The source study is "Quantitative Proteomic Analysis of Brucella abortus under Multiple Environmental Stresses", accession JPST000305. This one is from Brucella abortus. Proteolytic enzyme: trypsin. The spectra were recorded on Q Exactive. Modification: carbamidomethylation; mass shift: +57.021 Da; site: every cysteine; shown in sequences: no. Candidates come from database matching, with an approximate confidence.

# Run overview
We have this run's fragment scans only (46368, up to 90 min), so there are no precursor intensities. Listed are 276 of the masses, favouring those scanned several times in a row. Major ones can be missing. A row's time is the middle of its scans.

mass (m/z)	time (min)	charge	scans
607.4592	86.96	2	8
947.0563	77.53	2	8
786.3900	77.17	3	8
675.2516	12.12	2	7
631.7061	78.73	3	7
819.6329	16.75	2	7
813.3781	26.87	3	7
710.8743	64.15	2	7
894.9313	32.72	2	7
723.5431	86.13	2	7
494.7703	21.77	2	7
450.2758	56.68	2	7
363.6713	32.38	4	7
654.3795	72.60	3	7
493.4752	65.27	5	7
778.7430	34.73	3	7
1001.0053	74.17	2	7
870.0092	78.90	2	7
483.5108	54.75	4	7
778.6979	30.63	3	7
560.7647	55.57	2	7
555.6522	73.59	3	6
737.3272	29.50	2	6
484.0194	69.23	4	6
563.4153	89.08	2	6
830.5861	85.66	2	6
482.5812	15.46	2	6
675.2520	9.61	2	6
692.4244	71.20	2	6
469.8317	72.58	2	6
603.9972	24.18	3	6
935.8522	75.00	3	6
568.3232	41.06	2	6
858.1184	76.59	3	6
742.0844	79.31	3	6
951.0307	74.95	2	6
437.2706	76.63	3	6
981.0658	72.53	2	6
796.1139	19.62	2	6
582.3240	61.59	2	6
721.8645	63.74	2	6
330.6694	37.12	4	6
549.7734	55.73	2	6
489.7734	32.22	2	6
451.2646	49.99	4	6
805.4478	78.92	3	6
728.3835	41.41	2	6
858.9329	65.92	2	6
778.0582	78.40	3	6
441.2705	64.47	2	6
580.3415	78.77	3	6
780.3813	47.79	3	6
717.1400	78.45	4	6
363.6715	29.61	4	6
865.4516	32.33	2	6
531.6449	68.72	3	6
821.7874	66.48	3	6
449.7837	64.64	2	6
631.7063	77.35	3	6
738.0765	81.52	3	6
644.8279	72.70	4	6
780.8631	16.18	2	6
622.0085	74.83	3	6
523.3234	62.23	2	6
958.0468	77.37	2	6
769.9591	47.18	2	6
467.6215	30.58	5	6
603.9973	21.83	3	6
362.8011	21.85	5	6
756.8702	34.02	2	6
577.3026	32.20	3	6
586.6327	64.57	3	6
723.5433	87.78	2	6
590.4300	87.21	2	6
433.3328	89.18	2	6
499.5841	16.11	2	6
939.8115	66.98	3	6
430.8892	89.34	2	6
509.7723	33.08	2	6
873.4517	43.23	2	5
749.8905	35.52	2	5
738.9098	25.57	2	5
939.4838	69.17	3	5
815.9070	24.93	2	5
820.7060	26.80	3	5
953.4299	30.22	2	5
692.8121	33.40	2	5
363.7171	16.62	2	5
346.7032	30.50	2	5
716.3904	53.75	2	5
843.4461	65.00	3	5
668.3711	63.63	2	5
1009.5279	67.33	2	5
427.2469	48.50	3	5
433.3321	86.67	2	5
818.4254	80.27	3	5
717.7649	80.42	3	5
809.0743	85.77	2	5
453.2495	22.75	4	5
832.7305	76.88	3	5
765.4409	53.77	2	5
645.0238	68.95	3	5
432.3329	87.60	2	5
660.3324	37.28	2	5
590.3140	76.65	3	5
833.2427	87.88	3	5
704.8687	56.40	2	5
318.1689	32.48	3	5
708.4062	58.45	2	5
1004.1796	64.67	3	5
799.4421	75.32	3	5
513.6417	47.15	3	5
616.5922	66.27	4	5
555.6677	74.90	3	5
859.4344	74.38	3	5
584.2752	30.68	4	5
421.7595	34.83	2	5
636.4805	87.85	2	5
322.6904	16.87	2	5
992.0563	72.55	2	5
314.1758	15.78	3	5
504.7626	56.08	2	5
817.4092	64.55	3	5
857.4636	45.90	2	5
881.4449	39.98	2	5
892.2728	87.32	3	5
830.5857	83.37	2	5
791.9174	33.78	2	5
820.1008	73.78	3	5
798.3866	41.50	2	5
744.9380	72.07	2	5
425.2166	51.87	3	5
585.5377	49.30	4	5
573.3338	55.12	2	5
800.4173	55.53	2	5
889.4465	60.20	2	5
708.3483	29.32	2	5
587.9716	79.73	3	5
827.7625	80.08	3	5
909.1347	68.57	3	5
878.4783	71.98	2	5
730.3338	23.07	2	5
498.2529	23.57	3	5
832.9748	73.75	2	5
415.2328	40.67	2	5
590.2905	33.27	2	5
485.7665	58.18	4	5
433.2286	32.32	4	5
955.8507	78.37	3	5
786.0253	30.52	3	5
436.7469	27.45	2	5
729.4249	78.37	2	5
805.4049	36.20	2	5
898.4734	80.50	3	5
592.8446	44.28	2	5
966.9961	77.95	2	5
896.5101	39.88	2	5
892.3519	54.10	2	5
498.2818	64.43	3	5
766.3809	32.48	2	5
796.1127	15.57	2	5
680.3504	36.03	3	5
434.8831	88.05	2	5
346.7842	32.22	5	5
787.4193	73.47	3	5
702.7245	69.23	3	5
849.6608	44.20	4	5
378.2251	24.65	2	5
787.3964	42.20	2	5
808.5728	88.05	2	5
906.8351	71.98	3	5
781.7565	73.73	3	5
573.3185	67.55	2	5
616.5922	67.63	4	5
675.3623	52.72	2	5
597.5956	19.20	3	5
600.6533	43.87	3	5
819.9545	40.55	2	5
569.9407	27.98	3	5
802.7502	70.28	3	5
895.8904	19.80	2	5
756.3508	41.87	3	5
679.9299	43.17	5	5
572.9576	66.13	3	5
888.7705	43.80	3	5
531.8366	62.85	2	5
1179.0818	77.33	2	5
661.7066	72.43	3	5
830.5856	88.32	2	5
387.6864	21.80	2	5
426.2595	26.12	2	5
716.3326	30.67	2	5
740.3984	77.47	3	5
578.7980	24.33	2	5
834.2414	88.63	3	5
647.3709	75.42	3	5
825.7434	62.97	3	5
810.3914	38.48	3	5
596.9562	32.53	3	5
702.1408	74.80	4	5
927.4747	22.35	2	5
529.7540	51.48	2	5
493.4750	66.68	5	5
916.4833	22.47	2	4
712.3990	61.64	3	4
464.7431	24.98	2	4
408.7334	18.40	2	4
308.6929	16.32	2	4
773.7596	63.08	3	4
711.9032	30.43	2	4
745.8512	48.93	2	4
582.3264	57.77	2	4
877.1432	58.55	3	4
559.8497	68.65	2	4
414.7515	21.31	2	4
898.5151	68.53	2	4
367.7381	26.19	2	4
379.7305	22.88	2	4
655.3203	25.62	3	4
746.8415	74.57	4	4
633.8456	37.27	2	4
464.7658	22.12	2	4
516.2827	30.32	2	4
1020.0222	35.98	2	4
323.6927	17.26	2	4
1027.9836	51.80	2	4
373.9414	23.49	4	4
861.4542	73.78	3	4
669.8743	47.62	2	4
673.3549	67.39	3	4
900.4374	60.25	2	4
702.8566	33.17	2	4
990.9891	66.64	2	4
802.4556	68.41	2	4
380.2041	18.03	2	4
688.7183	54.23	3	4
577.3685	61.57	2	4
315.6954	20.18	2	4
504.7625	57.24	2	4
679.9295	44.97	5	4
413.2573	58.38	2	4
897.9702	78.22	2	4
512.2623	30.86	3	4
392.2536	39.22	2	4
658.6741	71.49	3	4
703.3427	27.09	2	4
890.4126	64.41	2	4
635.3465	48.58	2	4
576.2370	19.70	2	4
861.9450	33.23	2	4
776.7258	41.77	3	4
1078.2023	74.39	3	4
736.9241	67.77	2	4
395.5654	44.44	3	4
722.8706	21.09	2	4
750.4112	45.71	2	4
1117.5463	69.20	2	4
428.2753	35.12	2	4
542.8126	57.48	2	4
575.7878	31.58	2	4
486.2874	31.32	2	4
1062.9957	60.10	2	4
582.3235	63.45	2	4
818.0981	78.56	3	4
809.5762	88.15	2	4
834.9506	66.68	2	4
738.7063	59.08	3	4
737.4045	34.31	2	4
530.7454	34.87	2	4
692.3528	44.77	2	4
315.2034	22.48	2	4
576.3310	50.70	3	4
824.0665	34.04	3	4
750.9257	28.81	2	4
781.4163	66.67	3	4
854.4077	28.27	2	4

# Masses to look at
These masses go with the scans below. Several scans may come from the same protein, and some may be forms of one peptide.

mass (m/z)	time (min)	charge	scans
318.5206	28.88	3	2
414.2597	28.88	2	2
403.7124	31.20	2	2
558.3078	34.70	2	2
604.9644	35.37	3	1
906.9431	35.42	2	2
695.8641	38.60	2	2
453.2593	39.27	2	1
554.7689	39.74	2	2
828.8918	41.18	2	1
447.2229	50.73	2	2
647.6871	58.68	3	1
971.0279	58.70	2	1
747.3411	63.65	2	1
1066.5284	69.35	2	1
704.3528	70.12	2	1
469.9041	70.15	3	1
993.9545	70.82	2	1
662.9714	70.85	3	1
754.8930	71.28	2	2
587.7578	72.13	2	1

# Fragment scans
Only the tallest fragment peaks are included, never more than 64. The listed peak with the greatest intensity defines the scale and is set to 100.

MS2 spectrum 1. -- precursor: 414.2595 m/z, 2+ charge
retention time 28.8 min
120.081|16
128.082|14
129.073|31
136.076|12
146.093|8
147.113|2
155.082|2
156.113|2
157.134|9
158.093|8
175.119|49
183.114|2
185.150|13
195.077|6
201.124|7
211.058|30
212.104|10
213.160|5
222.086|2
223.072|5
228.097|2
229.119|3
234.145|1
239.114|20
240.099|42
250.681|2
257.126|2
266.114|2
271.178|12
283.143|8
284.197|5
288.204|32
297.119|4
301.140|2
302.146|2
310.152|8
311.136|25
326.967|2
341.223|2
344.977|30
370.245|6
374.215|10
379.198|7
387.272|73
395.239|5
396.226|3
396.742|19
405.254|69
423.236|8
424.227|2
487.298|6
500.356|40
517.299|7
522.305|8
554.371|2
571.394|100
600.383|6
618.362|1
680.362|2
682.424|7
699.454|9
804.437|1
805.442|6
Peak identities: 571.394 y5; 387.272 y3; 405.254 parent-18(2+); 175.119 y1; 240.099 b2-17; 500.356 y4; 288.204 y2; 311.136 b3-17; 239.114 b2-18; 271.178 y2-17; 699.454 y6; 310.152 b3-18; 158.093 y1-17; 423.236 b4-18; 522.305 b5-18; 682.424 y6-17; 370.245 y3-17; 213.160 internal IV; 284.197 internal AIV; 250.681 y4(2+); 257.126 b2; 554.371 y5-17
First choice: QQAIVLR, probability 99%
Protein: Protein HflC (hflC, Q57CB2)

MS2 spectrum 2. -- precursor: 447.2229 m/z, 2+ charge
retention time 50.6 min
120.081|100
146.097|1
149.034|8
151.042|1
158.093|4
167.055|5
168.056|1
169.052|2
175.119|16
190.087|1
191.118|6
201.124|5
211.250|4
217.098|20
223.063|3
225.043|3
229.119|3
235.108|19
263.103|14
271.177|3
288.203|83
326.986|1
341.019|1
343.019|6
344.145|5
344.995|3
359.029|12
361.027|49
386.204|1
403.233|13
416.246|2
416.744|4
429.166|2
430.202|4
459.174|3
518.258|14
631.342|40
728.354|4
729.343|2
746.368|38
Peak identities: 120.081 imm F; 288.203 y2; 631.342 y5; 746.368 y6; 235.108 a2; 175.119 y1; 518.258 y4; 263.103 b2; 403.233 y3; 344.145 internal DLD; 201.124 internal DL-28; 158.093 y1-17; 728.354 y6-18; 271.177 y2-17; 459.174 internal DLDD; 229.119 internal DL; 729.343 y6-17; 386.204 y3-17
First choice: FDLDDIR, probability 99%
Protein: Protein HflC (hflC, Q57CB2)

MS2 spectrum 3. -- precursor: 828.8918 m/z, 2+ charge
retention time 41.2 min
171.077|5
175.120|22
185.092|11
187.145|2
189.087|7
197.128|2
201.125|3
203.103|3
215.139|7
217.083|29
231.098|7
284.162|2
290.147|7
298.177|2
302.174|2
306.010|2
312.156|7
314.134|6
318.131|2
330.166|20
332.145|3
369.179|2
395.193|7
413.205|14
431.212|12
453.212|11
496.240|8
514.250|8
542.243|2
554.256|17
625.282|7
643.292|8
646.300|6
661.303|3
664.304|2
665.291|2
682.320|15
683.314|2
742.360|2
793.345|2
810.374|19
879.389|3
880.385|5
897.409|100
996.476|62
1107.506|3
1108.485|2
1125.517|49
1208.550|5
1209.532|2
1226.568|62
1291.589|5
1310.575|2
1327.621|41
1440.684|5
Peak identities: 897.409 y7; 996.476 y8; 1226.568 y10; 1125.517 y9; 1327.621 y11; 217.083 b2; 175.120 y1; 330.166 b3; 810.374 y6; 554.256 y4; 682.320 y5; 413.205 b4-18; 431.212 b4; 185.092 internal TT-18; 453.212 y3; 514.250 b5-18; 643.292 b6-18; 290.147 y2; 215.139 internal LT; 231.098 internal TE; 312.156 b3-18; 189.087 a2; 314.134 internal TTE-18; 1440.684 y12; 880.385 y7-17; 1208.550 y10-18; 661.303 b6; 1107.506 y9-18; 879.389 y7-18; 203.103 internal TT; 332.145 internal TTE; 302.174 a3; 1209.532 y10-17; 665.291 y5-17; 187.145 internal LT-28; 664.304 y11(2+); 197.128 internal LT-18; 1310.575 y11-17; 793.345 y6-17; 742.360 b7-18; 1108.485 y9-17
First choice: TDLTTEVSQQTYDR, probability 99%
Protein: Protein HflC (hflC, Q57CB2)

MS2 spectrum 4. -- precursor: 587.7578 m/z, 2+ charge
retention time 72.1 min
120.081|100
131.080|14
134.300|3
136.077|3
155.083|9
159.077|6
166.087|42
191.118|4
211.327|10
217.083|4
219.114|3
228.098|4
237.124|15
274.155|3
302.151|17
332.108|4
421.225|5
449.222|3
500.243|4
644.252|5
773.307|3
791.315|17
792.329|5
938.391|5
Peak identities: 120.081 imm F; 166.087 y1; 302.151 internal PGF; 791.315 b8; 237.124 y2; 131.080 a2; 155.083 internal PG; 159.077 b2; 938.391 b9; 644.252 b7; 332.108 internal SED; 228.098 b3-18; 217.083 internal SE; 773.307 b8-18; 449.222 internal PGFF; 219.114 y2-18
First choice: SASEDPGFFAF, probability 99%
Protein: Protein HflC (hflC, Q57CB2)

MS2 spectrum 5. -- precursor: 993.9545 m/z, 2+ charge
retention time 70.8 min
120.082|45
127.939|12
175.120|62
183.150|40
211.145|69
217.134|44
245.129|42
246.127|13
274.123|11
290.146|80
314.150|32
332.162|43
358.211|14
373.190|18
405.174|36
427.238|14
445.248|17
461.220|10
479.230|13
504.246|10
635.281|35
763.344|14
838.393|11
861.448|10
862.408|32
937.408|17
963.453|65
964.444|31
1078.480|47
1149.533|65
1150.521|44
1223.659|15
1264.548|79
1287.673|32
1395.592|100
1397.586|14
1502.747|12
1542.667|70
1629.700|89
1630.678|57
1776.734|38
Peak identities: 1395.592 y12; 1629.700 y14; 290.146 y2; 1264.548 y11; 1542.667 y13; 211.145 b2; 1149.533 y10; 963.453 y8; 175.120 y1; 1078.480 y9; 120.082 imm F; 217.134 internal PF-28; 332.162 internal PFS; 245.129 internal PF; 183.150 a2; 1776.734 y15; 405.174 y3; 635.281 y5; 314.150 internal PFS-18; 862.408 y7; 937.408 y16(2+); 445.248 b4; 358.211 b3; 763.344 y6; 427.238 b4-18; 479.230 internal PFSF; 838.393 b7; 504.246 y4
First choice: LPFSFMDADTVQMVDDR, probability 99%
Protein: Protein HflC (hflC, Q57CB2)

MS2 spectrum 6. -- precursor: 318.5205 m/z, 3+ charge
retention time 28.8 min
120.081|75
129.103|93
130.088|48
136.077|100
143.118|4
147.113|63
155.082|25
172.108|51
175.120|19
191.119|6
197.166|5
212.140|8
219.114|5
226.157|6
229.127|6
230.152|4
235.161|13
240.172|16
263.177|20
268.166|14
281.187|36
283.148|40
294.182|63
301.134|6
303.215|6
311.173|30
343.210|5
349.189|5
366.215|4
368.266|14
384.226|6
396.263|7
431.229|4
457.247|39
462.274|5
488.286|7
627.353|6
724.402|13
Peak identities: 136.077 imm Y; 129.103 y1-18; 120.081 imm F; 147.113 y1; 294.182 y2; 130.088 y1-17; 457.247 y3; 155.082 internal PG; 268.166 internal PGI; 724.402 y6; 212.140 b2-18; 396.263 internal KPGI; 627.353 y5; 226.157 internal KP; 384.226 b4; 229.127 y3(2+); 366.215 b4-18; 230.152 b2; 431.229 internal PGIY
First choice: TKPGIYFK, probability 99%
Protein: Protein HflC (hflC, Q57CB2)

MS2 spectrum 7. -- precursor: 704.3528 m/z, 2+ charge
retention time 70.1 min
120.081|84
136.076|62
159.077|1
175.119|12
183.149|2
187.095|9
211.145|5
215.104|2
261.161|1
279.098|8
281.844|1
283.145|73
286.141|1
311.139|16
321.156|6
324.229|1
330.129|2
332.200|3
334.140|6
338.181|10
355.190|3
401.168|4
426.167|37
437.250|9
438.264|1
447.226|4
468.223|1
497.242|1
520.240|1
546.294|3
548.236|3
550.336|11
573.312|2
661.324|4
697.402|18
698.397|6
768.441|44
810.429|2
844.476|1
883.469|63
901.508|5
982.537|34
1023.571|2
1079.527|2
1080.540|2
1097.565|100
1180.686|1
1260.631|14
Peak identities: 1097.565 y9; 120.081 imm F; 283.145 a2; 883.469 y7; 136.076 imm Y; 768.441 y6; 426.167 b3; 982.537 y8; 697.402 y5; 311.139 b2; 1260.631 y10; 175.119 y1; 550.336 y4; 338.181 y2; 437.250 y3; 279.098 internal YD; 334.140 internal DAF; 321.156 y2-17; 447.226 internal DAFL; 401.168 internal DVDA; 332.200 internal AFL; 215.104 internal DV; 1080.540 y9-17; 330.129 internal DVD; 261.161 internal FL; 286.141 internal VDA
First choice: FYDVDAFLVYR, probability 99%
Protein: Protein HflC (hflC, Q57CB2)

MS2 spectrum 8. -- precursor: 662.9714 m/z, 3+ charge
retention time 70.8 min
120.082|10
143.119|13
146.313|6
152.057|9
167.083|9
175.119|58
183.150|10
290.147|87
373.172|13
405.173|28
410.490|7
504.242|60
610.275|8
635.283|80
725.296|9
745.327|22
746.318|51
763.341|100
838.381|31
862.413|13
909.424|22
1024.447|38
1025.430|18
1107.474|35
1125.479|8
The same neutral mass as scan 5, at another charge and at about the same time. Recurring here: that scan's b7, y1, y2, y3, y4, y5, y6 and y7.
Peak identities: 763.341 y6; 290.147 y2; 635.283 y5; 504.242 y4; 175.119 y1; 746.318 y6-17; 1024.447 b9; 1107.474 b10-18; 838.381 b7; 405.173 y3; 909.424 b8; 745.327 y6-18; 862.413 y7; 373.172 y6-18(2+); 183.150 a2; 120.082 imm F; 725.296 internal PFSFMD; 610.275 internal PFSFM
First choice: LPFSFMDADTVQMVDDR, probability 99%
Protein: Protein HflC (hflC, Q57CB2)

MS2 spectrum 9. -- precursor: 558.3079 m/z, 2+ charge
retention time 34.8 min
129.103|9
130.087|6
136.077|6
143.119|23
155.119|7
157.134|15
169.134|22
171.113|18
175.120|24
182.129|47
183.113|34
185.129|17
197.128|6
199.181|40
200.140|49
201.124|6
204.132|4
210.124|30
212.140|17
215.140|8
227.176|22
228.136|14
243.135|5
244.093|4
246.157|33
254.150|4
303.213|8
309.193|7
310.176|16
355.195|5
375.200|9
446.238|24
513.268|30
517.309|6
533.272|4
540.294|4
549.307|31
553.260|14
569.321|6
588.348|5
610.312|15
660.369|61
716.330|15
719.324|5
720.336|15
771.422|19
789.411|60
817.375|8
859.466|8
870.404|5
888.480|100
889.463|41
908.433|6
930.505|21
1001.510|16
Peak identities: 888.480 y8; 660.369 y6; 789.411 y7; 200.140 a2; 246.157 y2; 549.307 parent-18(2+); 210.124 b2-18; 446.238 y4; 175.120 y1; 185.129 internal LA; 310.176 b3-17; 157.134 internal LA-28; 228.136 b2; 375.200 y3; 215.140 internal TL; 309.193 b3-18; 197.128 internal TL-18
First choice: QVVETLAEAR, probability 99%
Protein: Protein HflC (hflC, Q57CB2)

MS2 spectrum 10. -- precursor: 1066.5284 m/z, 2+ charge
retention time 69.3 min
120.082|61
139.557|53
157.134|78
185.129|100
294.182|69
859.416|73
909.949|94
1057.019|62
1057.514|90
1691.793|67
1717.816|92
Peak identities: 185.129 b2; 909.949 y16(2+); 1717.816 y15; 1057.514 parent-18(2+); 157.134 a2; 859.416 y15(2+); 294.182 y2; 1691.793 b16; 120.082 imm F
First choice: ALETPDTTLVLSPDSEFFK with a sodium ion in place of a proton (+21.982 Da); the site is not settled, probability 40%; anything else, probability 60%
Protein: Protein HflC (hflC, Q57CB2), if the peptide is right

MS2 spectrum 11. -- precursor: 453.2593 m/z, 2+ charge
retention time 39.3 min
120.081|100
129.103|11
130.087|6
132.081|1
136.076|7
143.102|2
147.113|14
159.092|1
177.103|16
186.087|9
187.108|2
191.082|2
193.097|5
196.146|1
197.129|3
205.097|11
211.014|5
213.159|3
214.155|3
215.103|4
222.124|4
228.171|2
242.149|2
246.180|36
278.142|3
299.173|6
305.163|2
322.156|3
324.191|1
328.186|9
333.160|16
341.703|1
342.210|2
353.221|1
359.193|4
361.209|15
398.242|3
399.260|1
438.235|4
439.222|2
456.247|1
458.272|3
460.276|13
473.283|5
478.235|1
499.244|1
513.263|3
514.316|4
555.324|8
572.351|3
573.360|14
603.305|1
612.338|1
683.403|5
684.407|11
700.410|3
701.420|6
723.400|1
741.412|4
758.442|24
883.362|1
Peak identities: 120.081 imm F; 246.180 y2; 758.442 y7; 177.103 a2; 361.209 y3; 147.113 y1; 573.360 y5; 460.276 y4; 205.097 b2; 129.103 y1-18; 328.186 internal IVD; 186.087 internal GQ; 130.087 y1-17; 299.173 internal GQI; 701.420 y6; 683.403 y6-18; 215.103 internal VD; 741.412 y7-17; 214.155 internal QI-28; 398.242 internal GQIV; 213.159 internal IV; 342.210 y6-18(2+); 228.171 y2-18; 305.163 a3; 187.108 internal VD-28; 242.149 internal QI; 456.247 internal QIVD
First choice: FGQIVDVK, probability 99%
Protein: Protein HflC (hflC, Q57CB2)

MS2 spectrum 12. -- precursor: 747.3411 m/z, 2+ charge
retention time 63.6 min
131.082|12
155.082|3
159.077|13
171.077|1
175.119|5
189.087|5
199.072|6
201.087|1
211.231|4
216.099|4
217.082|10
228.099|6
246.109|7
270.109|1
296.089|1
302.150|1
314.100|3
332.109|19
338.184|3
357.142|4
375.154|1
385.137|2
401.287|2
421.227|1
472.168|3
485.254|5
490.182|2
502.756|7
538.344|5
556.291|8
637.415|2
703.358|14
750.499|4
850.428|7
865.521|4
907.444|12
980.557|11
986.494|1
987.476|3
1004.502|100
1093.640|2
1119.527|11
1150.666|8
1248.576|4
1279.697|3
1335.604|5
Compared with scan 4, this peptide measures about 319.17 Da heavier. The peaks in common include scan 4's b2. Moved by the same mass: that scan's y1 to 485.254 (y3 here), y2 to 556.291 (y4 here).
Peak identities: 1004.502 y8; 332.109 internal SED; 703.358 y5; 159.077 b2; 131.082 a2; 907.444 y7; 1119.527 y9; 217.082 internal SE; 556.291 y4; 850.428 y6; 502.756 y8(2+); 246.109 b3; 228.099 b3-18; 199.072 internal SE-18; 175.119 y1; 485.254 y3; 1335.604 y11; 189.087 internal SE-28; 1248.576 y10; 357.142 b4-18; 472.168 b5-18; 155.082 internal PG; 314.100 internal SED-18; 987.476 y8-17; 338.184 y2; 490.182 b5; 302.150 internal PGF; 270.109 internal DPG; 375.154 b4
First choice: SASEDPGFFAFYR, probability 99%
Protein: Protein HflC (hflC, Q57CB2)
Likely interfering peptide: TNEGIDDLVHLIR (2+), giving 216.099 b2; 401.287 y3; 637.415 y5; 750.499 y6; 980.557 y8; 1093.640 y9; 1150.666 y10; 1279.697 y11

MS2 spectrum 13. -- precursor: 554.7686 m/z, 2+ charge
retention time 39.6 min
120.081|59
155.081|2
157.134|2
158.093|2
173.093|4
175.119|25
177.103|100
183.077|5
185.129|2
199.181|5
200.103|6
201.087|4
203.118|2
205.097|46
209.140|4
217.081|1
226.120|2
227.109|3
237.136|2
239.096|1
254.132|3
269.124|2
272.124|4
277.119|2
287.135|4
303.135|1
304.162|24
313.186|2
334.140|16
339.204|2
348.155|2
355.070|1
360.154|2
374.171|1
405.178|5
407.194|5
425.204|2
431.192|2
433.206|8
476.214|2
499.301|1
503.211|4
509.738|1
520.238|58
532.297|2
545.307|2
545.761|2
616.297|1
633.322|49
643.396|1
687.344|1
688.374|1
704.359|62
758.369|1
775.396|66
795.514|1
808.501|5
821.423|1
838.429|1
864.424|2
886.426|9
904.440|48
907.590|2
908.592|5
Peak identities: 177.103 a2; 775.396 y7; 704.359 y6; 120.081 imm F; 520.238 y4; 633.322 y5; 904.440 y8; 205.097 b2; 175.119 y1; 304.162 y2; 334.140 b3; 886.426 y8-18; 433.206 y3; 405.178 b4; 183.077 internal EA-18; 173.093 internal EA-28; 201.087 internal EA; 503.211 y4-17; 287.135 y2-17; 272.124 internal EAA; 348.155 internal FEA; 158.093 y1-17; 545.761 parent-18(2+); 277.119 internal FE; 157.134 internal AL-28; 185.129 internal AL; 476.214 b5; 217.081 internal SE; 616.297 y5-17; 758.369 y7-17
First choice: GFEAALSEER, probability 99%
Protein: Protein HflC (hflC, Q57CB2)

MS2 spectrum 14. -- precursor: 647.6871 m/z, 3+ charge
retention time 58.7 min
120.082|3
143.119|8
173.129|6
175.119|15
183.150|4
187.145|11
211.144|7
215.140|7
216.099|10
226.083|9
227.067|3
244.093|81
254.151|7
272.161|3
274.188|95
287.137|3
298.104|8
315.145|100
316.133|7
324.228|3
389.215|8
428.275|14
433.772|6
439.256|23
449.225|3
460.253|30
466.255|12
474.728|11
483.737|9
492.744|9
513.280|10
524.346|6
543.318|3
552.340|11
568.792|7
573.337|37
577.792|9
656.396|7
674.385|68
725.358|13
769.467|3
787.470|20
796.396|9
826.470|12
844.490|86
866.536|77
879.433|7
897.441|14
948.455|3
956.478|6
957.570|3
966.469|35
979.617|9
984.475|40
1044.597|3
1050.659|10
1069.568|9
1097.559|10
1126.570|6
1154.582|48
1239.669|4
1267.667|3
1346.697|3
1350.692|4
Peak identities: 274.188 y2; 844.490 y8; 244.093 b2; 674.385 y6; 1154.582 b11; 984.475 b9; 573.337 y5; 966.469 b9-18; 460.253 y4; 787.470 y7; 175.119 y1; 897.441 b8; 725.358 b6; 187.145 internal LT-28; 1097.559 b10; 216.099 a2; 513.280 b4; 483.737 b9-18(2+); 796.396 b7; 492.744 b9(2+); 226.083 b2-18; 577.792 b11(2+); 1069.568 a10; 389.215 y3; 215.140 internal LT; 879.433 b8-18; 568.792 b11-18(2+); 254.151 internal GLT-18; 956.478 a9; 1350.692 b13-18; 1239.669 a12; 227.067 b2-17; 957.570 y9; 1044.597 y10; 1267.667 b12; 449.225 b8(2+); 272.161 internal GLT
First choice: DQLRPDATSLGLTIADVR, probability 99%
Protein: Protein HflC (hflC, Q57CB2)
Likely interfering peptide: NEALPIIDLPAK (2+), giving 543.318 y5; 656.396 y6; 866.536 y8; 979.617 y9; 1050.659 y10

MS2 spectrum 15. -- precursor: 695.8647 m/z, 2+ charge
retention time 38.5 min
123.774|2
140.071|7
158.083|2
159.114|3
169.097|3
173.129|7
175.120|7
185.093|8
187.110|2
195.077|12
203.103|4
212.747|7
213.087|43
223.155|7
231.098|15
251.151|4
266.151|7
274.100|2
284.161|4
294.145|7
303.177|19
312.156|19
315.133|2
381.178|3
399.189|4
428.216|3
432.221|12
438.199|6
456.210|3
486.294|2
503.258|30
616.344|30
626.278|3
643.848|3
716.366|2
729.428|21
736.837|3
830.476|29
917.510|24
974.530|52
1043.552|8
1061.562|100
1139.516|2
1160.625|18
Peak identities: 1061.562 y10; 974.530 y9; 213.087 b2-18; 503.258 y4; 616.344 y5; 830.476 y7; 917.510 y8; 729.428 y6; 303.177 y2; 312.156 b3-18; 1160.625 y11; 231.098 b2; 432.221 y3; 1043.552 y10-18; 175.120 y1; 399.189 b4-18; 203.103 a2; 456.210 b5-18; 159.114 internal VS-28; 169.097 internal VS-18; 187.110 internal VS
First choice: ETVSGSTLLAEQR, probability 99%
Protein: Protein HflC (hflC, Q57CB2)

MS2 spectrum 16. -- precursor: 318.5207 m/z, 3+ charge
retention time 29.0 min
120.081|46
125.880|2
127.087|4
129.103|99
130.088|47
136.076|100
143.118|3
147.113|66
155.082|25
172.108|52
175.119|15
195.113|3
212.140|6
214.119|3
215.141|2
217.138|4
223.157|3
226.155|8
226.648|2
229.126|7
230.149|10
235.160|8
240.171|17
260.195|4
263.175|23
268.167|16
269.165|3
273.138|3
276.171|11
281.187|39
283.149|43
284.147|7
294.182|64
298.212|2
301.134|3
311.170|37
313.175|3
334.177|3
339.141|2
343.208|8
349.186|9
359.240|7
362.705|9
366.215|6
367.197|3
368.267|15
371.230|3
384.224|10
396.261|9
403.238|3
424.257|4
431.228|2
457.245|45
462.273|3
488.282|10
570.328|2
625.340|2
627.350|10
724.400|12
Same precursor as scan 6 and at about the same time. The peaks in common include that scan's b2, b4, y1, y2, y3, y3(2+), y5 and y6.
Peak identities: 136.076 imm Y; 129.103 y1-18; 147.113 y1; 294.182 y2; 130.088 y1-17; 120.081 imm F; 457.245 y3; 155.082 internal PG; 268.167 internal PGI; 724.400 y6; 276.171 y2-18; 384.224 b4; 230.149 b2; 627.350 y5; 396.261 internal KPGI; 362.705 y6(2+); 226.155 internal KP; 229.126 y3(2+); 212.140 b2-18; 366.215 b4-18; 127.087 internal PG-28; 334.177 internal GIY; 367.197 b4-17; 570.328 y4; 431.228 internal PGIY
First choice: TKPGIYFK, probability 99%
Protein: Protein HflC (hflC, Q57CB2)

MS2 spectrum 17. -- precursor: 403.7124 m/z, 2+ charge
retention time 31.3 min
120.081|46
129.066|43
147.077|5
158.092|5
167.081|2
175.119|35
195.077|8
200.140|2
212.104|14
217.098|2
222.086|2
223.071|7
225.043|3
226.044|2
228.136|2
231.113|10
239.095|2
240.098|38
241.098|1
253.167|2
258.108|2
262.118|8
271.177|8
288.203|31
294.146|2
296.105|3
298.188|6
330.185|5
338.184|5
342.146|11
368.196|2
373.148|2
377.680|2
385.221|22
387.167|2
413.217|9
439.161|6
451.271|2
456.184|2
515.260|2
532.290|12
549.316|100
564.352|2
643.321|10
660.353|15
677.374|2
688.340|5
Peak identities: no ion series assigned
First choice: no confident match

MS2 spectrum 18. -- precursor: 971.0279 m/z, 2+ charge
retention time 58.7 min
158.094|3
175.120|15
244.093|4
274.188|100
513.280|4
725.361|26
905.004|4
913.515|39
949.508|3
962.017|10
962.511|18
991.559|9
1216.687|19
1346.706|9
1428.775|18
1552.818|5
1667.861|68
Same neutral mass as scan 14, at another charge and at about the same time. Recurring here: that scan's b2, b4, b6, y1 and y2.
Peak identities: 274.188 y2; 1667.861 b16; 913.515 y17(2+); 725.361 b6; 1216.687 y12; 1428.775 y14; 962.511 parent-17(2+); 175.120 y1; 962.017 parent-18(2+); 513.280 b4; 905.004 y17-17(2+); 244.093 b2; 158.094 y1-17
First choice: DQLRPDATSLGLTIADVR, probability 90%
Protein: Protein HflC (hflC, Q57CB2)

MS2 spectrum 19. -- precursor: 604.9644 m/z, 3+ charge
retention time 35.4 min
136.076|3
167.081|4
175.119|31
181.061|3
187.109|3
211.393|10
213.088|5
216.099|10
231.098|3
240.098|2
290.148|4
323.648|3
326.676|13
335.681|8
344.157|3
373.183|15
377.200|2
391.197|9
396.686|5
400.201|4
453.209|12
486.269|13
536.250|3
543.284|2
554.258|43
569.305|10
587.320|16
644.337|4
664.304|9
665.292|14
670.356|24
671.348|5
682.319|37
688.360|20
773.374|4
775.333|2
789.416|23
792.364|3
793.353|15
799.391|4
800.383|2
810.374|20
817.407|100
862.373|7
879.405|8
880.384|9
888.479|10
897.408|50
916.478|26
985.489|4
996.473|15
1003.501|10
Against scan 3, this peptide measures about 156.10 Da heavier. Recurring here: that scan's y2, y3, y4, y5, y6, y7, y8 and y11(2+). Shifted by that mass: that scan's b2 to 373.183 (b3 here), b3 to 486.269 (b4 here), b4 to 587.320 (b5 here), b6 to 817.407 (b7 here).
Peak identities: 817.407 b7; 897.408 y7; 554.258 y4; 682.319 y5; 175.119 y1; 916.478 b8; 670.356 b6-18; 789.416 a7; 810.374 y6; 688.360 b6; 587.320 b5; 996.473 y8; 793.353 y6-17; 373.183 b3; 665.292 y5-17; 486.269 b4; 453.209 y3; 216.099 internal SQ; 1003.501 b9; 888.479 a8; 569.305 b5-18; 880.384 y7-17; 664.304 y11(2+); 335.681 b6-18(2+); 879.405 y7-18; 213.088 internal TE-18; 671.348 b6-17; 396.686 y6-18(2+); 290.148 y2; 799.391 b7-18; 400.201 b7-18(2+); 985.489 b9-18; 187.109 internal VS; 136.076 imm Y; 231.098 internal TE; 344.157 internal SQQ; 536.250 y4-18; 792.364 y6-18; 800.383 b7-17
First choice: RTDLTTEVSQQTYDR, probability 99%
Protein: Protein HflC (hflC, Q57CB2)

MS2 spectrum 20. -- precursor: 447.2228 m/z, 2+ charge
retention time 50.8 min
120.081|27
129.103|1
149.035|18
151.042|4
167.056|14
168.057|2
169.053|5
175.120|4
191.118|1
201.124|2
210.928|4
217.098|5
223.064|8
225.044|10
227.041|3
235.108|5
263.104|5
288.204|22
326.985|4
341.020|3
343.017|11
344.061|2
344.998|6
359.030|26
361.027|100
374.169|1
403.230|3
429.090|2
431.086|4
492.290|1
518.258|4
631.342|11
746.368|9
The same precursor as scan 2 and at about the same time. Shared peaks include scan 2's b2, y1, y2, y3, y4, y5 and y6.
Peak identities: 120.081 imm F; 288.204 y2; 631.342 y5; 746.368 y6; 235.108 a2; 263.104 b2; 175.120 y1; 518.258 y4; 403.230 y3
First choice: FDLDDIR, probability 99%
Protein: Protein HflC (hflC, Q57CB2)

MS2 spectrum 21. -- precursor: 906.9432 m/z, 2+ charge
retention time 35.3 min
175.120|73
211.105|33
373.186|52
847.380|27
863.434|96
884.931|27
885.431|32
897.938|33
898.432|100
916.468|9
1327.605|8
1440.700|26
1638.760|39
Same neutral mass as scan 19, in a different charge state and at about the same time. The peaks in common include that scan's b3, b8 and y1.
Peak identities: 898.432 parent-17(2+); 175.120 y1; 373.186 b3; 1638.760 b14; 897.938 parent-18(2+); 1440.700 y12; 916.468 b8; 1327.605 y11
First choice: RTDLTTEVSQQTYDR, probability 90%
Protein: Protein HflC (hflC, Q57CB2)

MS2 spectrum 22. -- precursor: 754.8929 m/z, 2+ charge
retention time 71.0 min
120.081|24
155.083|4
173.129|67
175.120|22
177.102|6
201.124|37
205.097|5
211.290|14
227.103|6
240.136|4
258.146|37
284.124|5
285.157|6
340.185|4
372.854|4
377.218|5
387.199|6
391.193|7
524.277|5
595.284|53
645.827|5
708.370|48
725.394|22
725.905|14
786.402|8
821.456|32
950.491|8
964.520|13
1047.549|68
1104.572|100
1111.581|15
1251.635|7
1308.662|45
Peak identities: no ion series assigned
First choice: unknown

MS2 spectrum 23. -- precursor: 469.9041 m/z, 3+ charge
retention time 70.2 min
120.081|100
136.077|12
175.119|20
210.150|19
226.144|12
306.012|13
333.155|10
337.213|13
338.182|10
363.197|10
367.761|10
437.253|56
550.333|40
Same neutral mass as scan 7, in a different charge state and at about the same time. Recurring here: scan 7's y1, y2, y3 and y4.
Peak identities: 120.081 imm F; 437.253 y3; 550.333 y4; 175.119 y1; 136.077 imm Y; 338.182 y2
First choice: FYDVDAFLVYR, probability 90%
Protein: Protein HflC (hflC, Q57CB2)

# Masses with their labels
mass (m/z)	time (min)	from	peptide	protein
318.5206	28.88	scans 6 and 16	TKPGIYFK	hflC
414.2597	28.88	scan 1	QQAIVLR	hflC
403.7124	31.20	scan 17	unknown	-
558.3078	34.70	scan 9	QVVETLAEAR	hflC
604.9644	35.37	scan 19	RTDLTTEVSQQTYDR	hflC
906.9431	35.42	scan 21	RTDLTTEVSQQTYDR	hflC
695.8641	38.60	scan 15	ETVSGSTLLAEQR	hflC
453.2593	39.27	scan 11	FGQIVDVK	hflC
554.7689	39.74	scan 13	GFEAALSEER	hflC
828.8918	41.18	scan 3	TDLTTEVSQQTYDR	hflC
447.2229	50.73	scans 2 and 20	FDLDDIR	hflC
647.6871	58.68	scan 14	DQLRPDATSLGLTIADVR	hflC
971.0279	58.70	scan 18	DQLRPDATSLGLTIADVR	hflC
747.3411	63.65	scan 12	SASEDPGFFAFYR	hflC
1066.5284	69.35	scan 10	ALETPDTTLVLSPDSEFFK and a sodium ion in place of a proton (+21.982 Da), position not fixed by the fragments (only a guess)	hflC, if the peptide is right
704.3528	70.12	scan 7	FYDVDAFLVYR	hflC
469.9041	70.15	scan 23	FYDVDAFLVYR	hflC
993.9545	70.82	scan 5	LPFSFMDADTVQMVDDR	hflC
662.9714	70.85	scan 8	LPFSFMDADTVQMVDDR	hflC
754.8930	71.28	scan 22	unknown	-
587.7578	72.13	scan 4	SASEDPGFFAF	hflC

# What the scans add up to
- Scans 1, 2, 3, 4, 5, 6, 7, 8, 9, 11, 12, 13, 14, 15, 16, 18, 19, 20, 21 and 23: 14 peptides of Protein HflC (hflC, Q57CB2). These scans cover residues 31-70, 74-80, 88-98, 107-119, 136-145, 154-171, 174-188, 218-227 and 248-260 of its 300 residues. Scan 10 may belong here too.